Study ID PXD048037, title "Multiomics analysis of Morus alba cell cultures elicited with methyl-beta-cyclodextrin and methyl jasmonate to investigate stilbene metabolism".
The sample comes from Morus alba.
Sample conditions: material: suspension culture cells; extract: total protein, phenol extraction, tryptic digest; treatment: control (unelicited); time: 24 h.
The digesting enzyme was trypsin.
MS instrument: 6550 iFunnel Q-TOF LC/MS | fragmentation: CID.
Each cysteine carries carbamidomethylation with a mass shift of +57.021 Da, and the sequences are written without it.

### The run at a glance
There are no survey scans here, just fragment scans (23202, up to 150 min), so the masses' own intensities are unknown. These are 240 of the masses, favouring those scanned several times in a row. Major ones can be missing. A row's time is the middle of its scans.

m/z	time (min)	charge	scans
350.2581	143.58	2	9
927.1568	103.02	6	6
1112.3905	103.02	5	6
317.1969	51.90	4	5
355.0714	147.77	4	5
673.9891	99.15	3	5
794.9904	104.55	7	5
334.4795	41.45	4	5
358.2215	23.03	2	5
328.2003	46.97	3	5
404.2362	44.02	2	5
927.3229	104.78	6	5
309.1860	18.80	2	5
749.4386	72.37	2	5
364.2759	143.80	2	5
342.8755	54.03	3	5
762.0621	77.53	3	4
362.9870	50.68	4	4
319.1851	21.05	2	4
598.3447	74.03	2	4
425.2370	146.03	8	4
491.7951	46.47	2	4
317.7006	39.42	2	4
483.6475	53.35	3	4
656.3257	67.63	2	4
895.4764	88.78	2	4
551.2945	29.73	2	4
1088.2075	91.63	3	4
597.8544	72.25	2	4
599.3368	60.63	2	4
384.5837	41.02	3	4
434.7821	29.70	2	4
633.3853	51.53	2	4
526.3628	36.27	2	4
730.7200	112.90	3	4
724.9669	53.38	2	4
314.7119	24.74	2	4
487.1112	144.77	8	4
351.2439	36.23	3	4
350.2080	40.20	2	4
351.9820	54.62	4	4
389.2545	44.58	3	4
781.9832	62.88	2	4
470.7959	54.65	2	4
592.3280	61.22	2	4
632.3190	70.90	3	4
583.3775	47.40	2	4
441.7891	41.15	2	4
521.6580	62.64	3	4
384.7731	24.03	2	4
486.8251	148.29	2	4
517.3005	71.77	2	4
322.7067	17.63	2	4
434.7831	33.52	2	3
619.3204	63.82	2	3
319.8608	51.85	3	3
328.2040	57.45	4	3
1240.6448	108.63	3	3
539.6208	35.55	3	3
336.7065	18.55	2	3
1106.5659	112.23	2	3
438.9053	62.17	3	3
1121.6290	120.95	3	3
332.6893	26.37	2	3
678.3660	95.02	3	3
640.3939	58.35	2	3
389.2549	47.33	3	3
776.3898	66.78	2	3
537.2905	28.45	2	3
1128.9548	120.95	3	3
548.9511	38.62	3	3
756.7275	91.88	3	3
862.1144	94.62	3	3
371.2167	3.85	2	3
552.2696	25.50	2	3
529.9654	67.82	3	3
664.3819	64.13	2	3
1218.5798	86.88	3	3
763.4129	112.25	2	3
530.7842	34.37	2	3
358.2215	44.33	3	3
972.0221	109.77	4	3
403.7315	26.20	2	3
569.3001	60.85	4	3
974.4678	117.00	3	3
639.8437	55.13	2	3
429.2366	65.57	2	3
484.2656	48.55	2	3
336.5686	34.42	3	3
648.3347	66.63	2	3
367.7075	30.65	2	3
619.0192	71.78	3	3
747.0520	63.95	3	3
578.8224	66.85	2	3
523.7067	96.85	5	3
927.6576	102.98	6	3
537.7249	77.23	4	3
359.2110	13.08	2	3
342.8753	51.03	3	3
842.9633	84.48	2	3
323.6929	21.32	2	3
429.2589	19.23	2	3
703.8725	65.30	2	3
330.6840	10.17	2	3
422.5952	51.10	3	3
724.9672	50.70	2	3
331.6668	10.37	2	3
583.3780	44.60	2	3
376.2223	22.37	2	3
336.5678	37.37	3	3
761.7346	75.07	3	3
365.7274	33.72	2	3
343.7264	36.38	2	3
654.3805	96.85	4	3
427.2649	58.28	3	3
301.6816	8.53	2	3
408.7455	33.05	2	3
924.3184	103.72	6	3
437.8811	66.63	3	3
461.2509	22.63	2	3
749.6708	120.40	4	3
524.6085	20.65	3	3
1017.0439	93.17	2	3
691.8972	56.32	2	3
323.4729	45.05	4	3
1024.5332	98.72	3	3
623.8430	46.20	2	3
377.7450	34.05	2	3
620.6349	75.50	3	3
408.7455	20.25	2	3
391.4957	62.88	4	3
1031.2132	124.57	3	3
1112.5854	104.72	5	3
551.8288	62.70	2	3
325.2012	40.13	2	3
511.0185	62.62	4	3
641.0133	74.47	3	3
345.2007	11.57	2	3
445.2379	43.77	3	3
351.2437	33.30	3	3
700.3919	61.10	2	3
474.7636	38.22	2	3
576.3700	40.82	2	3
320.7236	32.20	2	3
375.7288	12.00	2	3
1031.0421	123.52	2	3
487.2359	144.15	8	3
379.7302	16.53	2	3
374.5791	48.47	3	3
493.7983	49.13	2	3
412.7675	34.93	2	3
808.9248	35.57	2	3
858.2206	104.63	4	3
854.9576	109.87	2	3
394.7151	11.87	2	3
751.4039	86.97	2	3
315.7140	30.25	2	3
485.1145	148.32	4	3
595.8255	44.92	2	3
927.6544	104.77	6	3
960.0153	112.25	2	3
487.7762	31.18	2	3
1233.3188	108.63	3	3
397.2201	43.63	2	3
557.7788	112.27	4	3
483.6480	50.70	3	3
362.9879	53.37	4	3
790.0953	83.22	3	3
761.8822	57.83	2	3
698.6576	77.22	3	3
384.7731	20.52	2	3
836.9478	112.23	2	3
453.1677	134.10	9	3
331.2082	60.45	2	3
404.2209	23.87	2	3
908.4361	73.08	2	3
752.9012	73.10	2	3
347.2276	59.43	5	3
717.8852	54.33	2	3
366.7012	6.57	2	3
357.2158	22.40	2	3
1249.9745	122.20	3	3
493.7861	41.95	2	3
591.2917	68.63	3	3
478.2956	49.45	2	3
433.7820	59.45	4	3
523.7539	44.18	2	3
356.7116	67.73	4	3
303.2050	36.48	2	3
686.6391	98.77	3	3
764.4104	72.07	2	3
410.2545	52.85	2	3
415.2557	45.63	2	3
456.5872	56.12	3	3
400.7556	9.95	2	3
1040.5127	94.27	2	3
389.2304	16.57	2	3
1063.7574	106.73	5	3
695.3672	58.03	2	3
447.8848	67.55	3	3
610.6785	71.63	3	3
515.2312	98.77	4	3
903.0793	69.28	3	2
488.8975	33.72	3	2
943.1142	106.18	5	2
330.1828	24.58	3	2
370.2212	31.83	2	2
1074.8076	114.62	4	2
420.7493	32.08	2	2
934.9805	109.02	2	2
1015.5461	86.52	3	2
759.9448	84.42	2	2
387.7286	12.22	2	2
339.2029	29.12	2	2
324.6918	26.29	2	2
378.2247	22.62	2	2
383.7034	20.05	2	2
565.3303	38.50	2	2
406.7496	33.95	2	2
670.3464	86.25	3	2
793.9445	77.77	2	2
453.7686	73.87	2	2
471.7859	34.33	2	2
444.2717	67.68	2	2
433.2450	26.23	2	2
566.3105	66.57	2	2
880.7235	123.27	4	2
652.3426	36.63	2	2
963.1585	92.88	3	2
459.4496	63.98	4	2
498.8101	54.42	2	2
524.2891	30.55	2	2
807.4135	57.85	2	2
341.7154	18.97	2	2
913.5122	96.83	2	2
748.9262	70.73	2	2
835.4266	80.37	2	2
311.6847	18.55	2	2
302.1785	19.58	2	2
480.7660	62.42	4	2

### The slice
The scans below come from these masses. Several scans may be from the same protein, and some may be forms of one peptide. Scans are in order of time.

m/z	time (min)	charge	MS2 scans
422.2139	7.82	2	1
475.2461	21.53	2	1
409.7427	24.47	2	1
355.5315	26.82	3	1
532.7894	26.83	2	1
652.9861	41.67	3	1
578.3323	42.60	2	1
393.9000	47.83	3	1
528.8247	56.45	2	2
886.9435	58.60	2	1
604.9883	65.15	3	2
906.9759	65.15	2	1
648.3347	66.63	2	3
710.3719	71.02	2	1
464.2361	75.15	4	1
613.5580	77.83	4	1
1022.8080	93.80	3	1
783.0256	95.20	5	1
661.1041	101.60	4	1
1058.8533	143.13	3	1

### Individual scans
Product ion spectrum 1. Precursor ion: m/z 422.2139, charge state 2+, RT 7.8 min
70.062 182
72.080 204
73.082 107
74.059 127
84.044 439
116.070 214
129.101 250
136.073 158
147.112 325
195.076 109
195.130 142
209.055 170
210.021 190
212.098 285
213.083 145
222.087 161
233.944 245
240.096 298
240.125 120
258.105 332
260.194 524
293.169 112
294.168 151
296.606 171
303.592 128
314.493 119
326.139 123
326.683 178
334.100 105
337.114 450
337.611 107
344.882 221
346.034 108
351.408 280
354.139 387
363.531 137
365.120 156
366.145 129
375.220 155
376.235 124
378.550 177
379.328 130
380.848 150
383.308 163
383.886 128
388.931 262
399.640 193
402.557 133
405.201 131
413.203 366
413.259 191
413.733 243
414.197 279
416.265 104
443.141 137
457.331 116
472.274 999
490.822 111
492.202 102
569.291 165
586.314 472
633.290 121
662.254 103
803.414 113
Matched peaks: 70.062: immonium P | 84.044: immonium E-H2O | 129.101: y1-H2O | 147.112: y1 | 240.096: b2-H2O | 258.105: b2 | 260.194: y2 | 354.139: b3-H2O | 375.220: y3 | 413.203: p-H2O^2 | 472.274: y4 | 569.291: y5-NH3 | 586.314: y5
Top hit: EQNPDIK (almost certain)
Protein: Cysteine synthase (L484_006184, W9QVD8, Morus notabilis)

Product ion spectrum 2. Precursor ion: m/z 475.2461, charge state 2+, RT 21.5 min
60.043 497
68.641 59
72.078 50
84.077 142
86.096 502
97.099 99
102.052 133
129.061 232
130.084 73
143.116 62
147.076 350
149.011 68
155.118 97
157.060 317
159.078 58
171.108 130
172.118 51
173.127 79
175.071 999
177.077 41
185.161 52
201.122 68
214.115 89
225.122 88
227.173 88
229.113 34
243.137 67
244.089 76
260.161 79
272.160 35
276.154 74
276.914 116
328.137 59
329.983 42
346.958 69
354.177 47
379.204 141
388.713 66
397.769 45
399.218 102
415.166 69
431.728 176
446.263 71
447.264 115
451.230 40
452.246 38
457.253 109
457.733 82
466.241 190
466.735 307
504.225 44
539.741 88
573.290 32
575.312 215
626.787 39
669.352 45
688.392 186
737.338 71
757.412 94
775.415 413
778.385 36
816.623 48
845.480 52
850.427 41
Matched peaks: 60.043: a1 | 86.096: immonium L/I | 147.076: a2 | 157.060: b2-H2O | 173.127: internal SI-CO | 175.071: b2 | 201.122: internal SI | 244.089: b3-H2O | 276.154: y2 | 379.204: y7-H2O^2 | 431.728: y8^2 | 446.263: y4 | 466.241: p-H2O^2 | 466.735: p-NH3^2 | 504.225: b5 | 575.312: y5 | 688.392: y6 | 757.412: y7-H2O | 775.415: y7
Top hit: SSSIEGIEK (almost certain)
Protein: T-complex protein 1 subunit gamma (L484_020407, W9RFH2, Morus notabilis)

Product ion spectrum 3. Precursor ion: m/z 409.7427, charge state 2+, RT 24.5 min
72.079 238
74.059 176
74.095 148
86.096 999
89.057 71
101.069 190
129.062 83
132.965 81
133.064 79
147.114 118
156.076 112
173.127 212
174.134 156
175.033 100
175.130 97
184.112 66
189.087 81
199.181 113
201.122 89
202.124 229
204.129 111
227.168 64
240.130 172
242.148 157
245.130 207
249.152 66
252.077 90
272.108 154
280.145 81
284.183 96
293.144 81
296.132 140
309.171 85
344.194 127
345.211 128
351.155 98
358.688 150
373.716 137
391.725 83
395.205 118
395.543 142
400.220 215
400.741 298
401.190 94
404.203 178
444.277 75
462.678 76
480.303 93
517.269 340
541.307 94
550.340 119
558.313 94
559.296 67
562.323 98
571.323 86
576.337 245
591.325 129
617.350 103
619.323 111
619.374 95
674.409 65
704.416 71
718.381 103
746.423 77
Matched peaks: no assignments
Top hit: no reliable match

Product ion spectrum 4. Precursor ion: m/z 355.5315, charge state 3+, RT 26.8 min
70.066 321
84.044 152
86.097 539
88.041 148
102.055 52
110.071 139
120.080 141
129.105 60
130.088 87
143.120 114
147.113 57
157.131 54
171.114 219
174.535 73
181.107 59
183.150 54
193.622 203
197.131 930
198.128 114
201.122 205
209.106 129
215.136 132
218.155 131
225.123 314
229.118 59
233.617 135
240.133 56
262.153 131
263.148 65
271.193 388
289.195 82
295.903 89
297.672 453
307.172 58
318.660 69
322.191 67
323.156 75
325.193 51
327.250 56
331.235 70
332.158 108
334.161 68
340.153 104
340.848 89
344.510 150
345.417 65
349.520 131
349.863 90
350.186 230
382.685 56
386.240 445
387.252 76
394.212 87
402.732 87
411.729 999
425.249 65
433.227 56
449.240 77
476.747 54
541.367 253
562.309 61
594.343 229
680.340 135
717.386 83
Matched peaks: 70.066: immonium P | 84.044: immonium E-H2O | 86.097: immonium L/I | 88.041: immonium D | 102.055: a1 | 110.071: immonium H | 130.088: y1-NH3 | 147.113: y1 | 193.622: y4^2 | 201.122: y2-NH3 | 215.136: a2 | 225.123: b2-H2O | 229.118: internal LD | 240.133: internal PAA | 262.153: y5^2 | 297.672: y6^2 | 340.153: b3-H2O | 386.240: y4 | 411.729: y8^2 | 594.343: y6
Top hit: ELDIAHPAAK (almost certain)
Protein: T-complex protein 1 subunit gamma (L484_020407, W9RFH2, Morus notabilis)

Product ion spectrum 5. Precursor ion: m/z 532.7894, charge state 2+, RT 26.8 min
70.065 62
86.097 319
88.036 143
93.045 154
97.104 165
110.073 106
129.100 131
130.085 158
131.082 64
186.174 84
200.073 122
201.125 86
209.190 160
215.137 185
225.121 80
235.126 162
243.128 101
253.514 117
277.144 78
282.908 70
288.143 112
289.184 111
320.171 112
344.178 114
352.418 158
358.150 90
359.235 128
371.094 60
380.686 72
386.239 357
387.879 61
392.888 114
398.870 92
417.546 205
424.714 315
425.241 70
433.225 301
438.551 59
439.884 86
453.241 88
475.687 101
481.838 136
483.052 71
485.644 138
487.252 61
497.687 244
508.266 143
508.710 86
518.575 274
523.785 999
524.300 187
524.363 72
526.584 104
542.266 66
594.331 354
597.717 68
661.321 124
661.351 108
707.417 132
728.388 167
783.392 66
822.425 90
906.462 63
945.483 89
Matched peaks: 70.065: immonium P | 86.097: immonium L/I | 110.073: immonium H | 130.085: y1-NH3 | 201.125: y2-NH3 | 215.137: a2 | 225.121: b2-H2O | 289.184: y3 | 386.239: y4 | 453.241: b4-H2O | 523.785: p-H2O^2 | 594.331: y6 | 661.321: b6-H2O | 707.417: y7
Top hit: ELDIAHPAAK (highly likely)
Protein: T-complex protein 1 subunit gamma (L484_020407, W9RFH2, Morus notabilis)

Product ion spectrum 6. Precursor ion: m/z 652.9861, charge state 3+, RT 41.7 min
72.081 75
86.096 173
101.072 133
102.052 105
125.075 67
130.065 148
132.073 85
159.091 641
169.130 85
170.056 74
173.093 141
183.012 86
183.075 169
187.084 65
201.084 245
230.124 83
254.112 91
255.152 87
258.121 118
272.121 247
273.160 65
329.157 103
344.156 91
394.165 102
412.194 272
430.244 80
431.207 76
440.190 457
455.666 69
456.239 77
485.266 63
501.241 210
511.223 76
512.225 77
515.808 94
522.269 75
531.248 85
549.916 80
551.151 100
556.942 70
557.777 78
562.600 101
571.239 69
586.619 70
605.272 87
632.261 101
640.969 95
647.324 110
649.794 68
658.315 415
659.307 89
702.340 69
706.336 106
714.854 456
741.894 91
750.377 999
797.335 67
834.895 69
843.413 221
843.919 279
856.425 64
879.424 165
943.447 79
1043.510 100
Matched peaks: 86.096: immonium L/I | 101.072: immonium Q | 159.091: immonium W | 173.093: a2 | 183.075: b2-H2O | 201.084: b2 | 254.112: b3-H2O | 272.121: b3 | 440.190: b4-H2O | 511.223: b5-H2O | 522.269: y10^2 | 557.777: y11^2 | 649.794: y13-NH3^2 | 658.315: y13^2 | 706.336: y14-NH3^2 | 714.854: y14^2 | 750.377: y15^2 | 834.895: y16-NH3^2 | 843.413: b8 | 1043.510: y10
Top hit: EAAWAISNATSGGSHEQIK (highly likely)
Protein: Importin subunit alpha (L484_006217, W9R5N1, Morus notabilis)

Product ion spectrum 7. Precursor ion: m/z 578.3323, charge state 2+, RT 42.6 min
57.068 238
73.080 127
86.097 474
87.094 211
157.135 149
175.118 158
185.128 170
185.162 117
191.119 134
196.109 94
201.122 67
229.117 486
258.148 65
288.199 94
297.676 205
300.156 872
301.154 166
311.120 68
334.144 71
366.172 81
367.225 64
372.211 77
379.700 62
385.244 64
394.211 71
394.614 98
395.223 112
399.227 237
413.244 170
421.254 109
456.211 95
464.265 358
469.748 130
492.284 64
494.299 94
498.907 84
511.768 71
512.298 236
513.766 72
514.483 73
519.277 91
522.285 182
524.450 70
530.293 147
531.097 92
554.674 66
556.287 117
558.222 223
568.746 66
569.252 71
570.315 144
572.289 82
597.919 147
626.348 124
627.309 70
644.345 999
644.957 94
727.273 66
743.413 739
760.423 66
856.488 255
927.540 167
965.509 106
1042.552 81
Matched peaks: 86.097: immonium L/I | 175.118: y1 | 185.128: internal AL | 201.122: a2 | 229.117: b2 | 288.199: y2 | 300.156: b3 | 372.211: y7^2 | 385.244: a4 | 395.223: b4-H2O | 413.244: b4 | 464.265: y9^2 | 494.299: b5-H2O | 626.348: b6 | 627.309: y6-NH3 | 644.345: y6 | 743.413: y7 | 856.488: y8 | 927.540: y9 | 1042.552: y10
Top hit: IDALVNNAGIR (almost certain)
Protein: 3-oxoacyl-[acyl-carrier-protein] reductase FabG (L484_014679, W9SM73, Morus notabilis)

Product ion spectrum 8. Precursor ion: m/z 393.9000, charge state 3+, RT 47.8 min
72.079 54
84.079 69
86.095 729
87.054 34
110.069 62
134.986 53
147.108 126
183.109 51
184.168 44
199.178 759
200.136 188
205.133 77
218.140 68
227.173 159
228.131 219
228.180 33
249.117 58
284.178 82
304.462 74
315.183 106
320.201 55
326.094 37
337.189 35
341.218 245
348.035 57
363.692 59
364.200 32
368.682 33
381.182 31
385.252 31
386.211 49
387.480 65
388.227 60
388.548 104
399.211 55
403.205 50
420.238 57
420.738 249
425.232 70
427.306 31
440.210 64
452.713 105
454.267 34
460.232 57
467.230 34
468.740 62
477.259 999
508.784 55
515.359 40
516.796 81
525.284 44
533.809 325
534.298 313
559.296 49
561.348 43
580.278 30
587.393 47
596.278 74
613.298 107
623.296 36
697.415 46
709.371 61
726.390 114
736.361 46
Matched peaks: 84.079: immonium K-NH3 | 86.095: immonium L/I | 87.054: immonium N | 110.069: immonium H | 199.178: a2 | 227.173: b2 | 228.131: internal LN | 341.218: b3 | 363.692: y6^2 | 381.182: y3-NH3 | 388.227: p-NH3^3 | 420.238: y7^2 | 468.740: y8-NH3^2 | 477.259: y8^2 | 508.784: b9-NH3^2 | 525.284: y9-NH3^2 | 533.809: y9^2 | 596.278: y5-NH3 | 613.298: y5 | 709.371: y6-NH3 | 726.390: y6
Top hit: LLNLLNTNHK (almost certain)
Protein: Importin subunit alpha (L484_006217, W9R5N1, Morus notabilis)

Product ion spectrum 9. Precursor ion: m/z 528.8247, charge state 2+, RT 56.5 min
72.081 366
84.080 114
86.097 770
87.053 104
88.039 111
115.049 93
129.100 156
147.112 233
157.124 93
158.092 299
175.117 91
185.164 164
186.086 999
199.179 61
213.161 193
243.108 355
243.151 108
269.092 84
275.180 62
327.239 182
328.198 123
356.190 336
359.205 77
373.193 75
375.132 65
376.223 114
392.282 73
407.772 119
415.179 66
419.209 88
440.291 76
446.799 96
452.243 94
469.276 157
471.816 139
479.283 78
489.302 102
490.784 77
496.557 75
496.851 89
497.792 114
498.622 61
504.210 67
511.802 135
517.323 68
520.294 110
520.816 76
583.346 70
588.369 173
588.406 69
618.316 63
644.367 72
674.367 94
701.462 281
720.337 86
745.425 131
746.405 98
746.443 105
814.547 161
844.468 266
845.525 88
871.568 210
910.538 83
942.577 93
Matched peaks: 72.081: immonium V | 84.080: immonium K-NH3 | 86.097: immonium L/I | 129.100: y1-H2O | 147.112: y1 | 158.092: a2 | 185.164: internal LV-CO | 186.086: b2 | 213.161: internal LV | 243.108: b3 | 328.198: a4 | 356.190: b4 | 376.223: y4 | 407.772: y8^2 | 452.243: b5-NH3 | 469.276: b5 | 489.302: y5 | 588.369: y6 | 701.462: y7 | 814.547: y8 | 871.568: y9 | 910.538: b10
Top hit: NAGLLVLTAGK (almost certain)
Protein: acetylornithine transaminase (L484_016256, W9R2Z0, Morus notabilis)

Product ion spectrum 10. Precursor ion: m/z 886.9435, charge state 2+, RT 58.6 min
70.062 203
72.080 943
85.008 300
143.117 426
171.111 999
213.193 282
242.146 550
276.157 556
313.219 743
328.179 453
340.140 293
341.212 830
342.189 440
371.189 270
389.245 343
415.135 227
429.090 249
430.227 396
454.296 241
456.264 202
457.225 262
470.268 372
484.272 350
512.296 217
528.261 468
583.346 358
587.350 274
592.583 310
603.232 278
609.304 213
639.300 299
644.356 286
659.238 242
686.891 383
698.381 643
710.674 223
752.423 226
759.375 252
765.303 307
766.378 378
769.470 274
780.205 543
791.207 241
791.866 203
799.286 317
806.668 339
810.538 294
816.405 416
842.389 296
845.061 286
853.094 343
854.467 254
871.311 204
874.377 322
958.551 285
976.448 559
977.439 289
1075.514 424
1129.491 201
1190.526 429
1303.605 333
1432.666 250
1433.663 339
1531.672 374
Matched peaks: 72.080: immonium V | 143.117: a2 | 171.111: b2 | 242.146: b3 | 276.157: y2 | 341.212: b4 | 389.245: y3 | 470.268: b5 | 583.346: b6 | 587.350: y5 | 644.356: y6 | 698.381: b7 | 759.375: y7 | 766.378: y14^2 | 816.405: y8 | 976.448: y9 | 1075.514: y10 | 1190.526: y11 | 1303.605: y12 | 1432.666: y13 | 1433.663: y13 isotope
Top hit: AVAVELDVCGDGPTIEK (almost certain)
Protein: 3-oxoacyl-[acyl-carrier-protein] reductase FabG (L484_014679, W9SM73, Morus notabilis)

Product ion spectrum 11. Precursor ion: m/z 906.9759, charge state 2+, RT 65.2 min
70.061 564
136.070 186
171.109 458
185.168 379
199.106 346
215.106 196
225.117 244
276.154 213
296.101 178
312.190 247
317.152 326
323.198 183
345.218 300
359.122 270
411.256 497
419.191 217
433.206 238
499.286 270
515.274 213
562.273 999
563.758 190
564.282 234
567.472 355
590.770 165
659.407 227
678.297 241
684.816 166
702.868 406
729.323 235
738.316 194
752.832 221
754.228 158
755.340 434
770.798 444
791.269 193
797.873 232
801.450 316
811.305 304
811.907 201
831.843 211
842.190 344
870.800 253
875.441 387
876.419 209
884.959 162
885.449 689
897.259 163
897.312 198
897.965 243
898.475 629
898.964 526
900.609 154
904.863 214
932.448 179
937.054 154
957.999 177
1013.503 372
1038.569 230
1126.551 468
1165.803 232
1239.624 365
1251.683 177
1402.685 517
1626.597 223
Matched peaks: 171.109: a2 | 199.106: b2 | 312.190: b3 | 345.218: y3 | 411.256: b4 | 562.273: y5 | 801.450: b7 | 875.441: y8 | 897.965: p-H2O^2 | 898.475: p-NH3^2 | 1126.551: y10 | 1239.624: y11 | 1251.683: b11 | 1402.685: y12
Top hit: TPLVYLNHVVDGCVAR (almost certain)
Protein: Cysteine synthase (L484_006184, W9QVD8, Morus notabilis)

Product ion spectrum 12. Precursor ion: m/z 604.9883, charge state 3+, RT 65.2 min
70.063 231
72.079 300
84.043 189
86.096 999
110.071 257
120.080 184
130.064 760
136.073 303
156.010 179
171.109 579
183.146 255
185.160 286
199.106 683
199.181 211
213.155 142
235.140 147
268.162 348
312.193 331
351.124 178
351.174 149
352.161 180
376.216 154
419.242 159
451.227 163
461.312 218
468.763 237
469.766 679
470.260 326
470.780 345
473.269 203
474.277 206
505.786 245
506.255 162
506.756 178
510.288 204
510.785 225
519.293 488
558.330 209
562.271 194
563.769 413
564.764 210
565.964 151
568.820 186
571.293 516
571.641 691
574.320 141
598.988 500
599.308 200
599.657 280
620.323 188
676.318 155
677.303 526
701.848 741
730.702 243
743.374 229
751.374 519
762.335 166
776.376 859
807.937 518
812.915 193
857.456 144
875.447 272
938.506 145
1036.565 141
The same neutral mass as scan 11, at another charge and at about the same time. Shared peaks include that scan's b2, b3, y5 and y8.
Matched peaks: 70.063: immonium P | 72.079: immonium V | 86.096: immonium L/I | 110.071: immonium H | 136.073: immonium Y | 199.106: b2 | 312.193: b3 | 451.227: internal HVVD | 469.766: b8^2 | 506.756: y9^2 | 510.288: b9-H2O^2 | 510.785: b9-NH3^2 | 519.293: b9^2 | 562.271: y5 | 563.769: y10^2 | 568.820: b10^2 | 574.320: b5 | 598.988: p-H2O^3 | 599.308: p-NH3^3 | 620.323: y11^2 | 677.303: y6 | 701.848: y12^2 | 751.374: y13^2 | 776.376: y7 | 807.937: y14^2 | 875.447: y8 | 938.506: b8
Top hit: TPLVYLNHVVDGCVAR (almost certain)
Protein: Cysteine synthase (L484_006184, W9QVD8, Morus notabilis)

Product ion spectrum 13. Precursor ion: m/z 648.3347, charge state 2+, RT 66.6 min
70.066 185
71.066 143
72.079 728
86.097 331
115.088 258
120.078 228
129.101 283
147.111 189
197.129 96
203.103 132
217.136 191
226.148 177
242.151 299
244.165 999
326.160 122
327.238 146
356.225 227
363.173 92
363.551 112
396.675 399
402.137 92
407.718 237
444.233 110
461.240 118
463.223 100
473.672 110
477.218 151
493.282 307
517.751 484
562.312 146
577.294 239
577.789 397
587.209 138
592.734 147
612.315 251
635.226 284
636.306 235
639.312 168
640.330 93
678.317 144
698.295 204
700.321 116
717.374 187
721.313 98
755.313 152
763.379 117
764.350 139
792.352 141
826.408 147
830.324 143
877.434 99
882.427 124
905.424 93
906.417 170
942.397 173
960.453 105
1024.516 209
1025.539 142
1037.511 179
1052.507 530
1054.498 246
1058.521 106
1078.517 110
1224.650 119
Matched peaks: no assignments
Top hit: unidentified

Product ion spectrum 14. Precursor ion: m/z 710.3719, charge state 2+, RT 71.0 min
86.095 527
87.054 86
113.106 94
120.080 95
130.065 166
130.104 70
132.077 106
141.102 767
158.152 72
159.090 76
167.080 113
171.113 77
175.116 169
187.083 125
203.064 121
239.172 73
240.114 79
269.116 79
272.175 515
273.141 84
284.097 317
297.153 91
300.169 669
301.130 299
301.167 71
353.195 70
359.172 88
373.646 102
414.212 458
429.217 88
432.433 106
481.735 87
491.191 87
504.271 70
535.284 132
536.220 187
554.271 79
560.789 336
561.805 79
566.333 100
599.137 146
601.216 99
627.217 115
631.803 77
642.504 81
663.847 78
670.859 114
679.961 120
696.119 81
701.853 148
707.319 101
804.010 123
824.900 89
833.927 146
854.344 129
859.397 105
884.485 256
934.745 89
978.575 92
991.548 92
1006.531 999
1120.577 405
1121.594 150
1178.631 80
Matched peaks: 86.095: immonium L/I | 87.054: immonium N | 120.080: immonium F | 159.090: immonium W | 175.116: y1 | 272.175: a2 | 300.169: b2 | 301.130: internal WN | 359.172: internal PNF | 414.212: b3 | 535.284: y5 | 560.789: y10^2 | 701.853: p-NH3^2 | 1006.531: y9 | 1120.577: y10
Top hit: IWNPNFLSSVSR (highly likely)
Protein: acetylornithine transaminase (L484_016256, W9R2Z0, Morus notabilis)

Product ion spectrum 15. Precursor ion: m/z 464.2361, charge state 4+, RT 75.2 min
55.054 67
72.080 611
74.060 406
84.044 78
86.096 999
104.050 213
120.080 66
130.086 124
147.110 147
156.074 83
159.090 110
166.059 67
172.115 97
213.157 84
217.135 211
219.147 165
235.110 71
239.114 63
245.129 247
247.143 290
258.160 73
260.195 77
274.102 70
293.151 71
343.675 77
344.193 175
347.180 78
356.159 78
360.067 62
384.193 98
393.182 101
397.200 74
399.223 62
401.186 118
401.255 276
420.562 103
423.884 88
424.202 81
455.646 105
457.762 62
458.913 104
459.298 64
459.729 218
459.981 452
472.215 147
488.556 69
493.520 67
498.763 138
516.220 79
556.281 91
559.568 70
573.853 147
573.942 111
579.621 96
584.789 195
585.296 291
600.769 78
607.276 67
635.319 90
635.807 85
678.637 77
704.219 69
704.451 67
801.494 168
Matched peaks: 72.080: immonium V | 74.060: y1^2 | 84.044: immonium E-H2O | 86.096: immonium L/I | 120.080: immonium F | 130.086: y1-NH3 | 147.110: y1 | 159.090: immonium W | 213.157: internal VL | 258.160: a2 | 274.102: internal TGD | 401.186: b3 | 423.884: y11^3 | 459.729: p-H2O^4 | 459.981: p-NH3^4 | 472.215: b4 | 498.763: y8^2 | 556.281: y9^2 | 584.789: y10^2 | 585.296: b5 | 635.319: y11^2
Top hit: VWDALTGDVLHSFEHK (highly likely)
Protein: Serine-threonine kinase receptor-associated protein (L484_025636, W9RGZ8, Morus notabilis)

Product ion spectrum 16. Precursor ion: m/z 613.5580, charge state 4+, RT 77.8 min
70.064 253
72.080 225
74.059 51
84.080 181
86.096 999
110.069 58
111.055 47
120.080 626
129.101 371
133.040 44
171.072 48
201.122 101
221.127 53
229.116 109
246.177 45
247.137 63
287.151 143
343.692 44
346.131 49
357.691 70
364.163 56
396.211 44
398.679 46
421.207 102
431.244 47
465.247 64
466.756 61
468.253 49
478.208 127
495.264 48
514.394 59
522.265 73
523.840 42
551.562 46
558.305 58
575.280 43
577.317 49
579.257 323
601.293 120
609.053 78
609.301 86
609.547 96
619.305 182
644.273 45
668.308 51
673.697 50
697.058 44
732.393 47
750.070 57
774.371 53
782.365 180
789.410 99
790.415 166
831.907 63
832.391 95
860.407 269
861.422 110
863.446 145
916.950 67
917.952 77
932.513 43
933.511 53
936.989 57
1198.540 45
Matched peaks: 70.064: immonium P | 72.080: immonium V | 74.059: y1^2 | 84.080: immonium K-NH3 | 86.096: immonium L/I | 110.069: immonium H | 120.080: immonium F | 129.101: y1-H2O | 201.122: internal VE-CO | 229.116: internal VE | 357.691: b6-H2O^2 | 364.163: y3 | 421.207: b3 | 465.247: internal VEVH | 478.208: y4 | 579.257: y5 | 601.293: b5-H2O | 609.053: p-H2O^4 | 609.301: p-NH3^4 | 609.547: p-NH3^4 isotope | 619.305: b5 | 668.308: y11^2 | 732.393: b6 | 782.365: y13^2 | 789.410: b7 | 831.907: y14^2 | 860.407: y15^2 | 863.446: b15^2 | 916.950: y16^2 | 936.989: b16^2 | 1198.540: y10
Top hit: KYEPTIGVEVHPLDFFTNCGK (almost certain)
Protein: GTP-binding nuclear protein (L484_025645, W9RXL6, Morus notabilis)

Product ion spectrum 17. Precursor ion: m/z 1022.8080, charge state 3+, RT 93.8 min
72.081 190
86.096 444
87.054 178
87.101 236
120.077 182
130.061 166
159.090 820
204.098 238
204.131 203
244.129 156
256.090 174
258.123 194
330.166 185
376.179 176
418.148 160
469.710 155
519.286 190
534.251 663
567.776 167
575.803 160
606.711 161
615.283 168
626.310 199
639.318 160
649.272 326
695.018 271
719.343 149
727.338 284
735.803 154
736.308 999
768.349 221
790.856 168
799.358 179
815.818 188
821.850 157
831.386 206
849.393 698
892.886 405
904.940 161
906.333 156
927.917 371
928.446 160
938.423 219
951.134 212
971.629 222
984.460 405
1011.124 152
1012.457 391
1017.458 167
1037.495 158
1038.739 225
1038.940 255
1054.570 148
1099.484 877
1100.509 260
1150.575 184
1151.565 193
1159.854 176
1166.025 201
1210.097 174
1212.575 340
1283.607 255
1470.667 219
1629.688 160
Matched peaks: 72.081: immonium V | 86.096: immonium L/I | 87.054: immonium N | 159.090: immonium W | 244.129: y2-H2O | 258.123: internal WA | 330.166: internal LTD | 376.179: y3 | 469.710: b8^2 | 534.251: y5 | 626.310: b11^2 | 649.272: y6 | 719.343: b13^2 | 736.308: y7 | 790.856: b14-NH3^2 | 799.358: b14^2 | 831.386: y8-H2O | 849.393: y8 | 927.917: b16^2 | 938.423: b8 | 984.460: b17^2 | 1012.457: y9 | 1037.495: b9 | 1099.484: y10 | 1100.509: b19-H2O^2 | 1150.575: b10 | 1212.575: y11 | 1283.607: y12
Top hit: LIHSNDEEVLTDACWALSYLSDGTNDK (almost certain)
Protein: Importin subunit alpha (L484_006217, W9R5N1, Morus notabilis)

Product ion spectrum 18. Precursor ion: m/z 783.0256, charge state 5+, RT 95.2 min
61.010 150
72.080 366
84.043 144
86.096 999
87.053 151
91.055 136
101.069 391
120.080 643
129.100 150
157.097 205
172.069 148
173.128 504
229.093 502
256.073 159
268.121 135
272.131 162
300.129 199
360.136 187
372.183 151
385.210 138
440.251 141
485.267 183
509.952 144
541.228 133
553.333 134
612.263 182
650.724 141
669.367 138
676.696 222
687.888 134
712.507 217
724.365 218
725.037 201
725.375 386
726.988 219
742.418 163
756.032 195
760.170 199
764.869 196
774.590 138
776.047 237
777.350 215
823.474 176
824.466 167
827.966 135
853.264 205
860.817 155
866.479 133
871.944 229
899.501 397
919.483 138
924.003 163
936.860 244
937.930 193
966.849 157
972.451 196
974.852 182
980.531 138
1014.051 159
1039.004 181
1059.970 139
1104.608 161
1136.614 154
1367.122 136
Matched peaks: 72.080: immonium V | 84.043: immonium Q-NH3 | 86.096: immonium L/I | 87.053: immonium N | 101.069: immonium Q | 129.100: y1-H2O | 173.128: a2 | 372.183: b4 | 485.267: b5 | 724.365: y6-NH3 | 725.375: b8-NH3 | 866.479: y15-H2O^2 | 972.451: b10
Top hit: TVGNIVTGDDLQTQVIIQHQALPCLLN[Deamidated]LLNTNHKK with an M+1 precursor (less likely); TVGNIVTGDDLQTQVIIQHQALPCLLNLLNTNHKK with an M+2 precursor (less likely); TVGNIVTGDDLQTQVIIQHQALPCLLNLLN[Deamidated]TNHKK with an M+1 precursor (less likely)
Deamidation and a 13C precursor both add about 1 Da.
Protein: Importin subunit alpha (L484_006217, W9R5N1, Morus notabilis), if the peptide is right

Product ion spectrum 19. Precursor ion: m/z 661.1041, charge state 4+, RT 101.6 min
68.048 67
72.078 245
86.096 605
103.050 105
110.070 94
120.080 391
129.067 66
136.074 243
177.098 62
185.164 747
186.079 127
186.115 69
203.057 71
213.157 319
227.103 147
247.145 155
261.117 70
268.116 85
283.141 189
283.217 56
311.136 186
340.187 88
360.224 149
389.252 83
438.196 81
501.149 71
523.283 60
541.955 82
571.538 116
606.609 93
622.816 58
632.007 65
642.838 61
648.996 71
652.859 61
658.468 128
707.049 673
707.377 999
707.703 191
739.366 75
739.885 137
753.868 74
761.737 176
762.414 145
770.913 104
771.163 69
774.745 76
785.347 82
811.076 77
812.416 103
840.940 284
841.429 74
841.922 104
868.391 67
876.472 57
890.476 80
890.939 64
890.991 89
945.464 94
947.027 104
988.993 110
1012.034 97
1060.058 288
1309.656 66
Matched peaks: 72.078: immonium V | 86.096: immonium L/I | 120.080: immonium F | 136.074: immonium Y | 185.164: a2 | 213.157: b2 | 227.103: internal PE | 247.145: internal VF | 340.187: internal PEI | 360.224: b3 | 523.283: b4 | 541.955: y13^3 | 707.049: y18^3 | 812.416: y13^2 | 840.940: y14^2 | 890.476: y15^2 | 947.027: y16^2 | 1060.058: y18^2
Top hit: LVFYPEIVGFIEEEKDRFPSVK (highly likely)
Protein: T-complex protein 1 subunit gamma (L484_020407, W9RFH2, Morus notabilis)

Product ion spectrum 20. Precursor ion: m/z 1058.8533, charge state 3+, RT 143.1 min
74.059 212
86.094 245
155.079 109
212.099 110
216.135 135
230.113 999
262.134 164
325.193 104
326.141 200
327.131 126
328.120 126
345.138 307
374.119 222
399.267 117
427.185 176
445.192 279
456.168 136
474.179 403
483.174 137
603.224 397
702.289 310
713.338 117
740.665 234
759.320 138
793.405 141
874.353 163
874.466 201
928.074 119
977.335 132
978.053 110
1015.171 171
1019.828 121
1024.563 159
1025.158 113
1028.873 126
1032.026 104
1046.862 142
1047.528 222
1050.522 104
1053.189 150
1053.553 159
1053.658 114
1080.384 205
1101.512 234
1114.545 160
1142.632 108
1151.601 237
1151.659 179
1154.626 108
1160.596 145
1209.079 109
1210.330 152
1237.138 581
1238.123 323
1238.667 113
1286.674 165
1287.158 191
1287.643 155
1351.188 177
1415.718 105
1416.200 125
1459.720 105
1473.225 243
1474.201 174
Matched peaks: 74.059: y1^2 | 86.094: immonium L/I | 212.099: b2-H2O | 230.113: b2 | 327.131: b3-H2O | 328.120: b3-NH3 | 345.138: b3 | 374.119: internal DEE | 456.168: b4-H2O | 474.179: b4 | 603.224: b5 | 702.289: b6 | 759.320: b7 | 793.405: y7 | 874.353: b8 | 874.466: y8-H2O | 978.053: y18^2 | 1053.189: p-NH3^3 | 1142.632: y10 | 1237.138: y24^2 | 1286.674: y25^2 | 1351.188: y26^2 | 1415.718: y27^2 | 1459.720: y13 | 1473.225: y28^2
Top hit: TQDEEVGDGTTSVIVLAGEMLHVAEAFIDK (highly likely)
Protein: T-complex protein 1 subunit gamma (L484_020407, W9RFH2, Morus notabilis)

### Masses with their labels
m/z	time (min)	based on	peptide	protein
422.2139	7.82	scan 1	EQNPDIK	Cysteine synthase (W9QVD8)
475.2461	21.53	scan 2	SSSIEGIEK	T-complex protein 1 subunit gamma (W9RFH2)
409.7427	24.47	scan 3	unassigned	-
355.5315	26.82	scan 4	ELDIAHPAAK	T-complex protein 1 subunit gamma (W9RFH2)
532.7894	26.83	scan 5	ELDIAHPAAK	T-complex protein 1 subunit gamma (W9RFH2)
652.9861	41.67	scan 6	EAAWAISNATSGGSHEQIK	Importin subunit alpha (W9R5N1)
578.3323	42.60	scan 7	IDALVNNAGIR	3-oxoacyl-[acyl-carrier-protein] reductase FabG (W9SM73)
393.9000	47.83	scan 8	LLNLLNTNHK	Importin subunit alpha (W9R5N1)
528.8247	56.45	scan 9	NAGLLVLTAGK	acetylornithine transaminase (W9R2Z0)
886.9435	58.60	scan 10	AVAVELDVCGDGPTIEK	3-oxoacyl-[acyl-carrier-protein] reductase FabG (W9SM73)
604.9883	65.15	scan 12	TPLVYLNHVVDGCVAR	Cysteine synthase (W9QVD8)
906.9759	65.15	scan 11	TPLVYLNHVVDGCVAR	Cysteine synthase (W9QVD8)
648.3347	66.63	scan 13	unassigned	-
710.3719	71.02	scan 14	IWNPNFLSSVSR	acetylornithine transaminase (W9R2Z0)
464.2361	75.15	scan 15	VWDALTGDVLHSFEHK	Serine-threonine kinase receptor-associated protein (W9RGZ8)
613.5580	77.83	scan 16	KYEPTIGVEVHPLDFFTNCGK	GTP-binding nuclear protein (W9RXL6)
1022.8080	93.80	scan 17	LIHSNDEEVLTDACWALSYLSDGTNDK	Importin subunit alpha (W9R5N1)
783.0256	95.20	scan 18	TVGNIVTGDDLQTQVIIQHQALPCLLN[Deamidated]LLNTNHKK with an M+1 precursor (only a guess)	Importin subunit alpha (W9R5N1), if the peptide is right
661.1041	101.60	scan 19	LVFYPEIVGFIEEEKDRFPSVK	T-complex protein 1 subunit gamma (W9RFH2)
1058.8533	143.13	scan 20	TQDEEVGDGTTSVIVLAGEMLHVAEAFIDK	T-complex protein 1 subunit gamma (W9RFH2)

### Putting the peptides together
- Scans 1, 11 and 12: 2 peptides of Cysteine synthase (L484_006184, W9QVD8, Morus notabilis). These scans cover residues 19-34 and 198-204 of its 325 residues.
- Scans 2, 4, 5, 19 and 20: 4 peptides of T-complex protein 1 subunit gamma (L484_020407, W9RFH2, Morus notabilis). These scans cover residues 741-762, 866-875, 890-919 and 1232-1240 of its 1362 residues.
- Scans 6, 8 and 17: 3 peptides of Importin subunit alpha (L484_006217, W9R5N1, Morus notabilis). These scans cover residues 250-276, 331-340 and 388-406 of its 530 residues. Scan 18 may belong here too.
- Scans 7 and 10: 2 peptides of 3-oxoacyl-[acyl-carrier-protein] reductase FabG (L484_014679, W9SM73, Morus notabilis). These scans cover residues 91-107 and 119-129 of its 488 residues.
- Scans 9 and 14: 2 peptides of acetylornithine transaminase (L484_016256, W9R2Z0, Morus notabilis). These scans cover residues 344-355 and 401-411 of its 448 residues.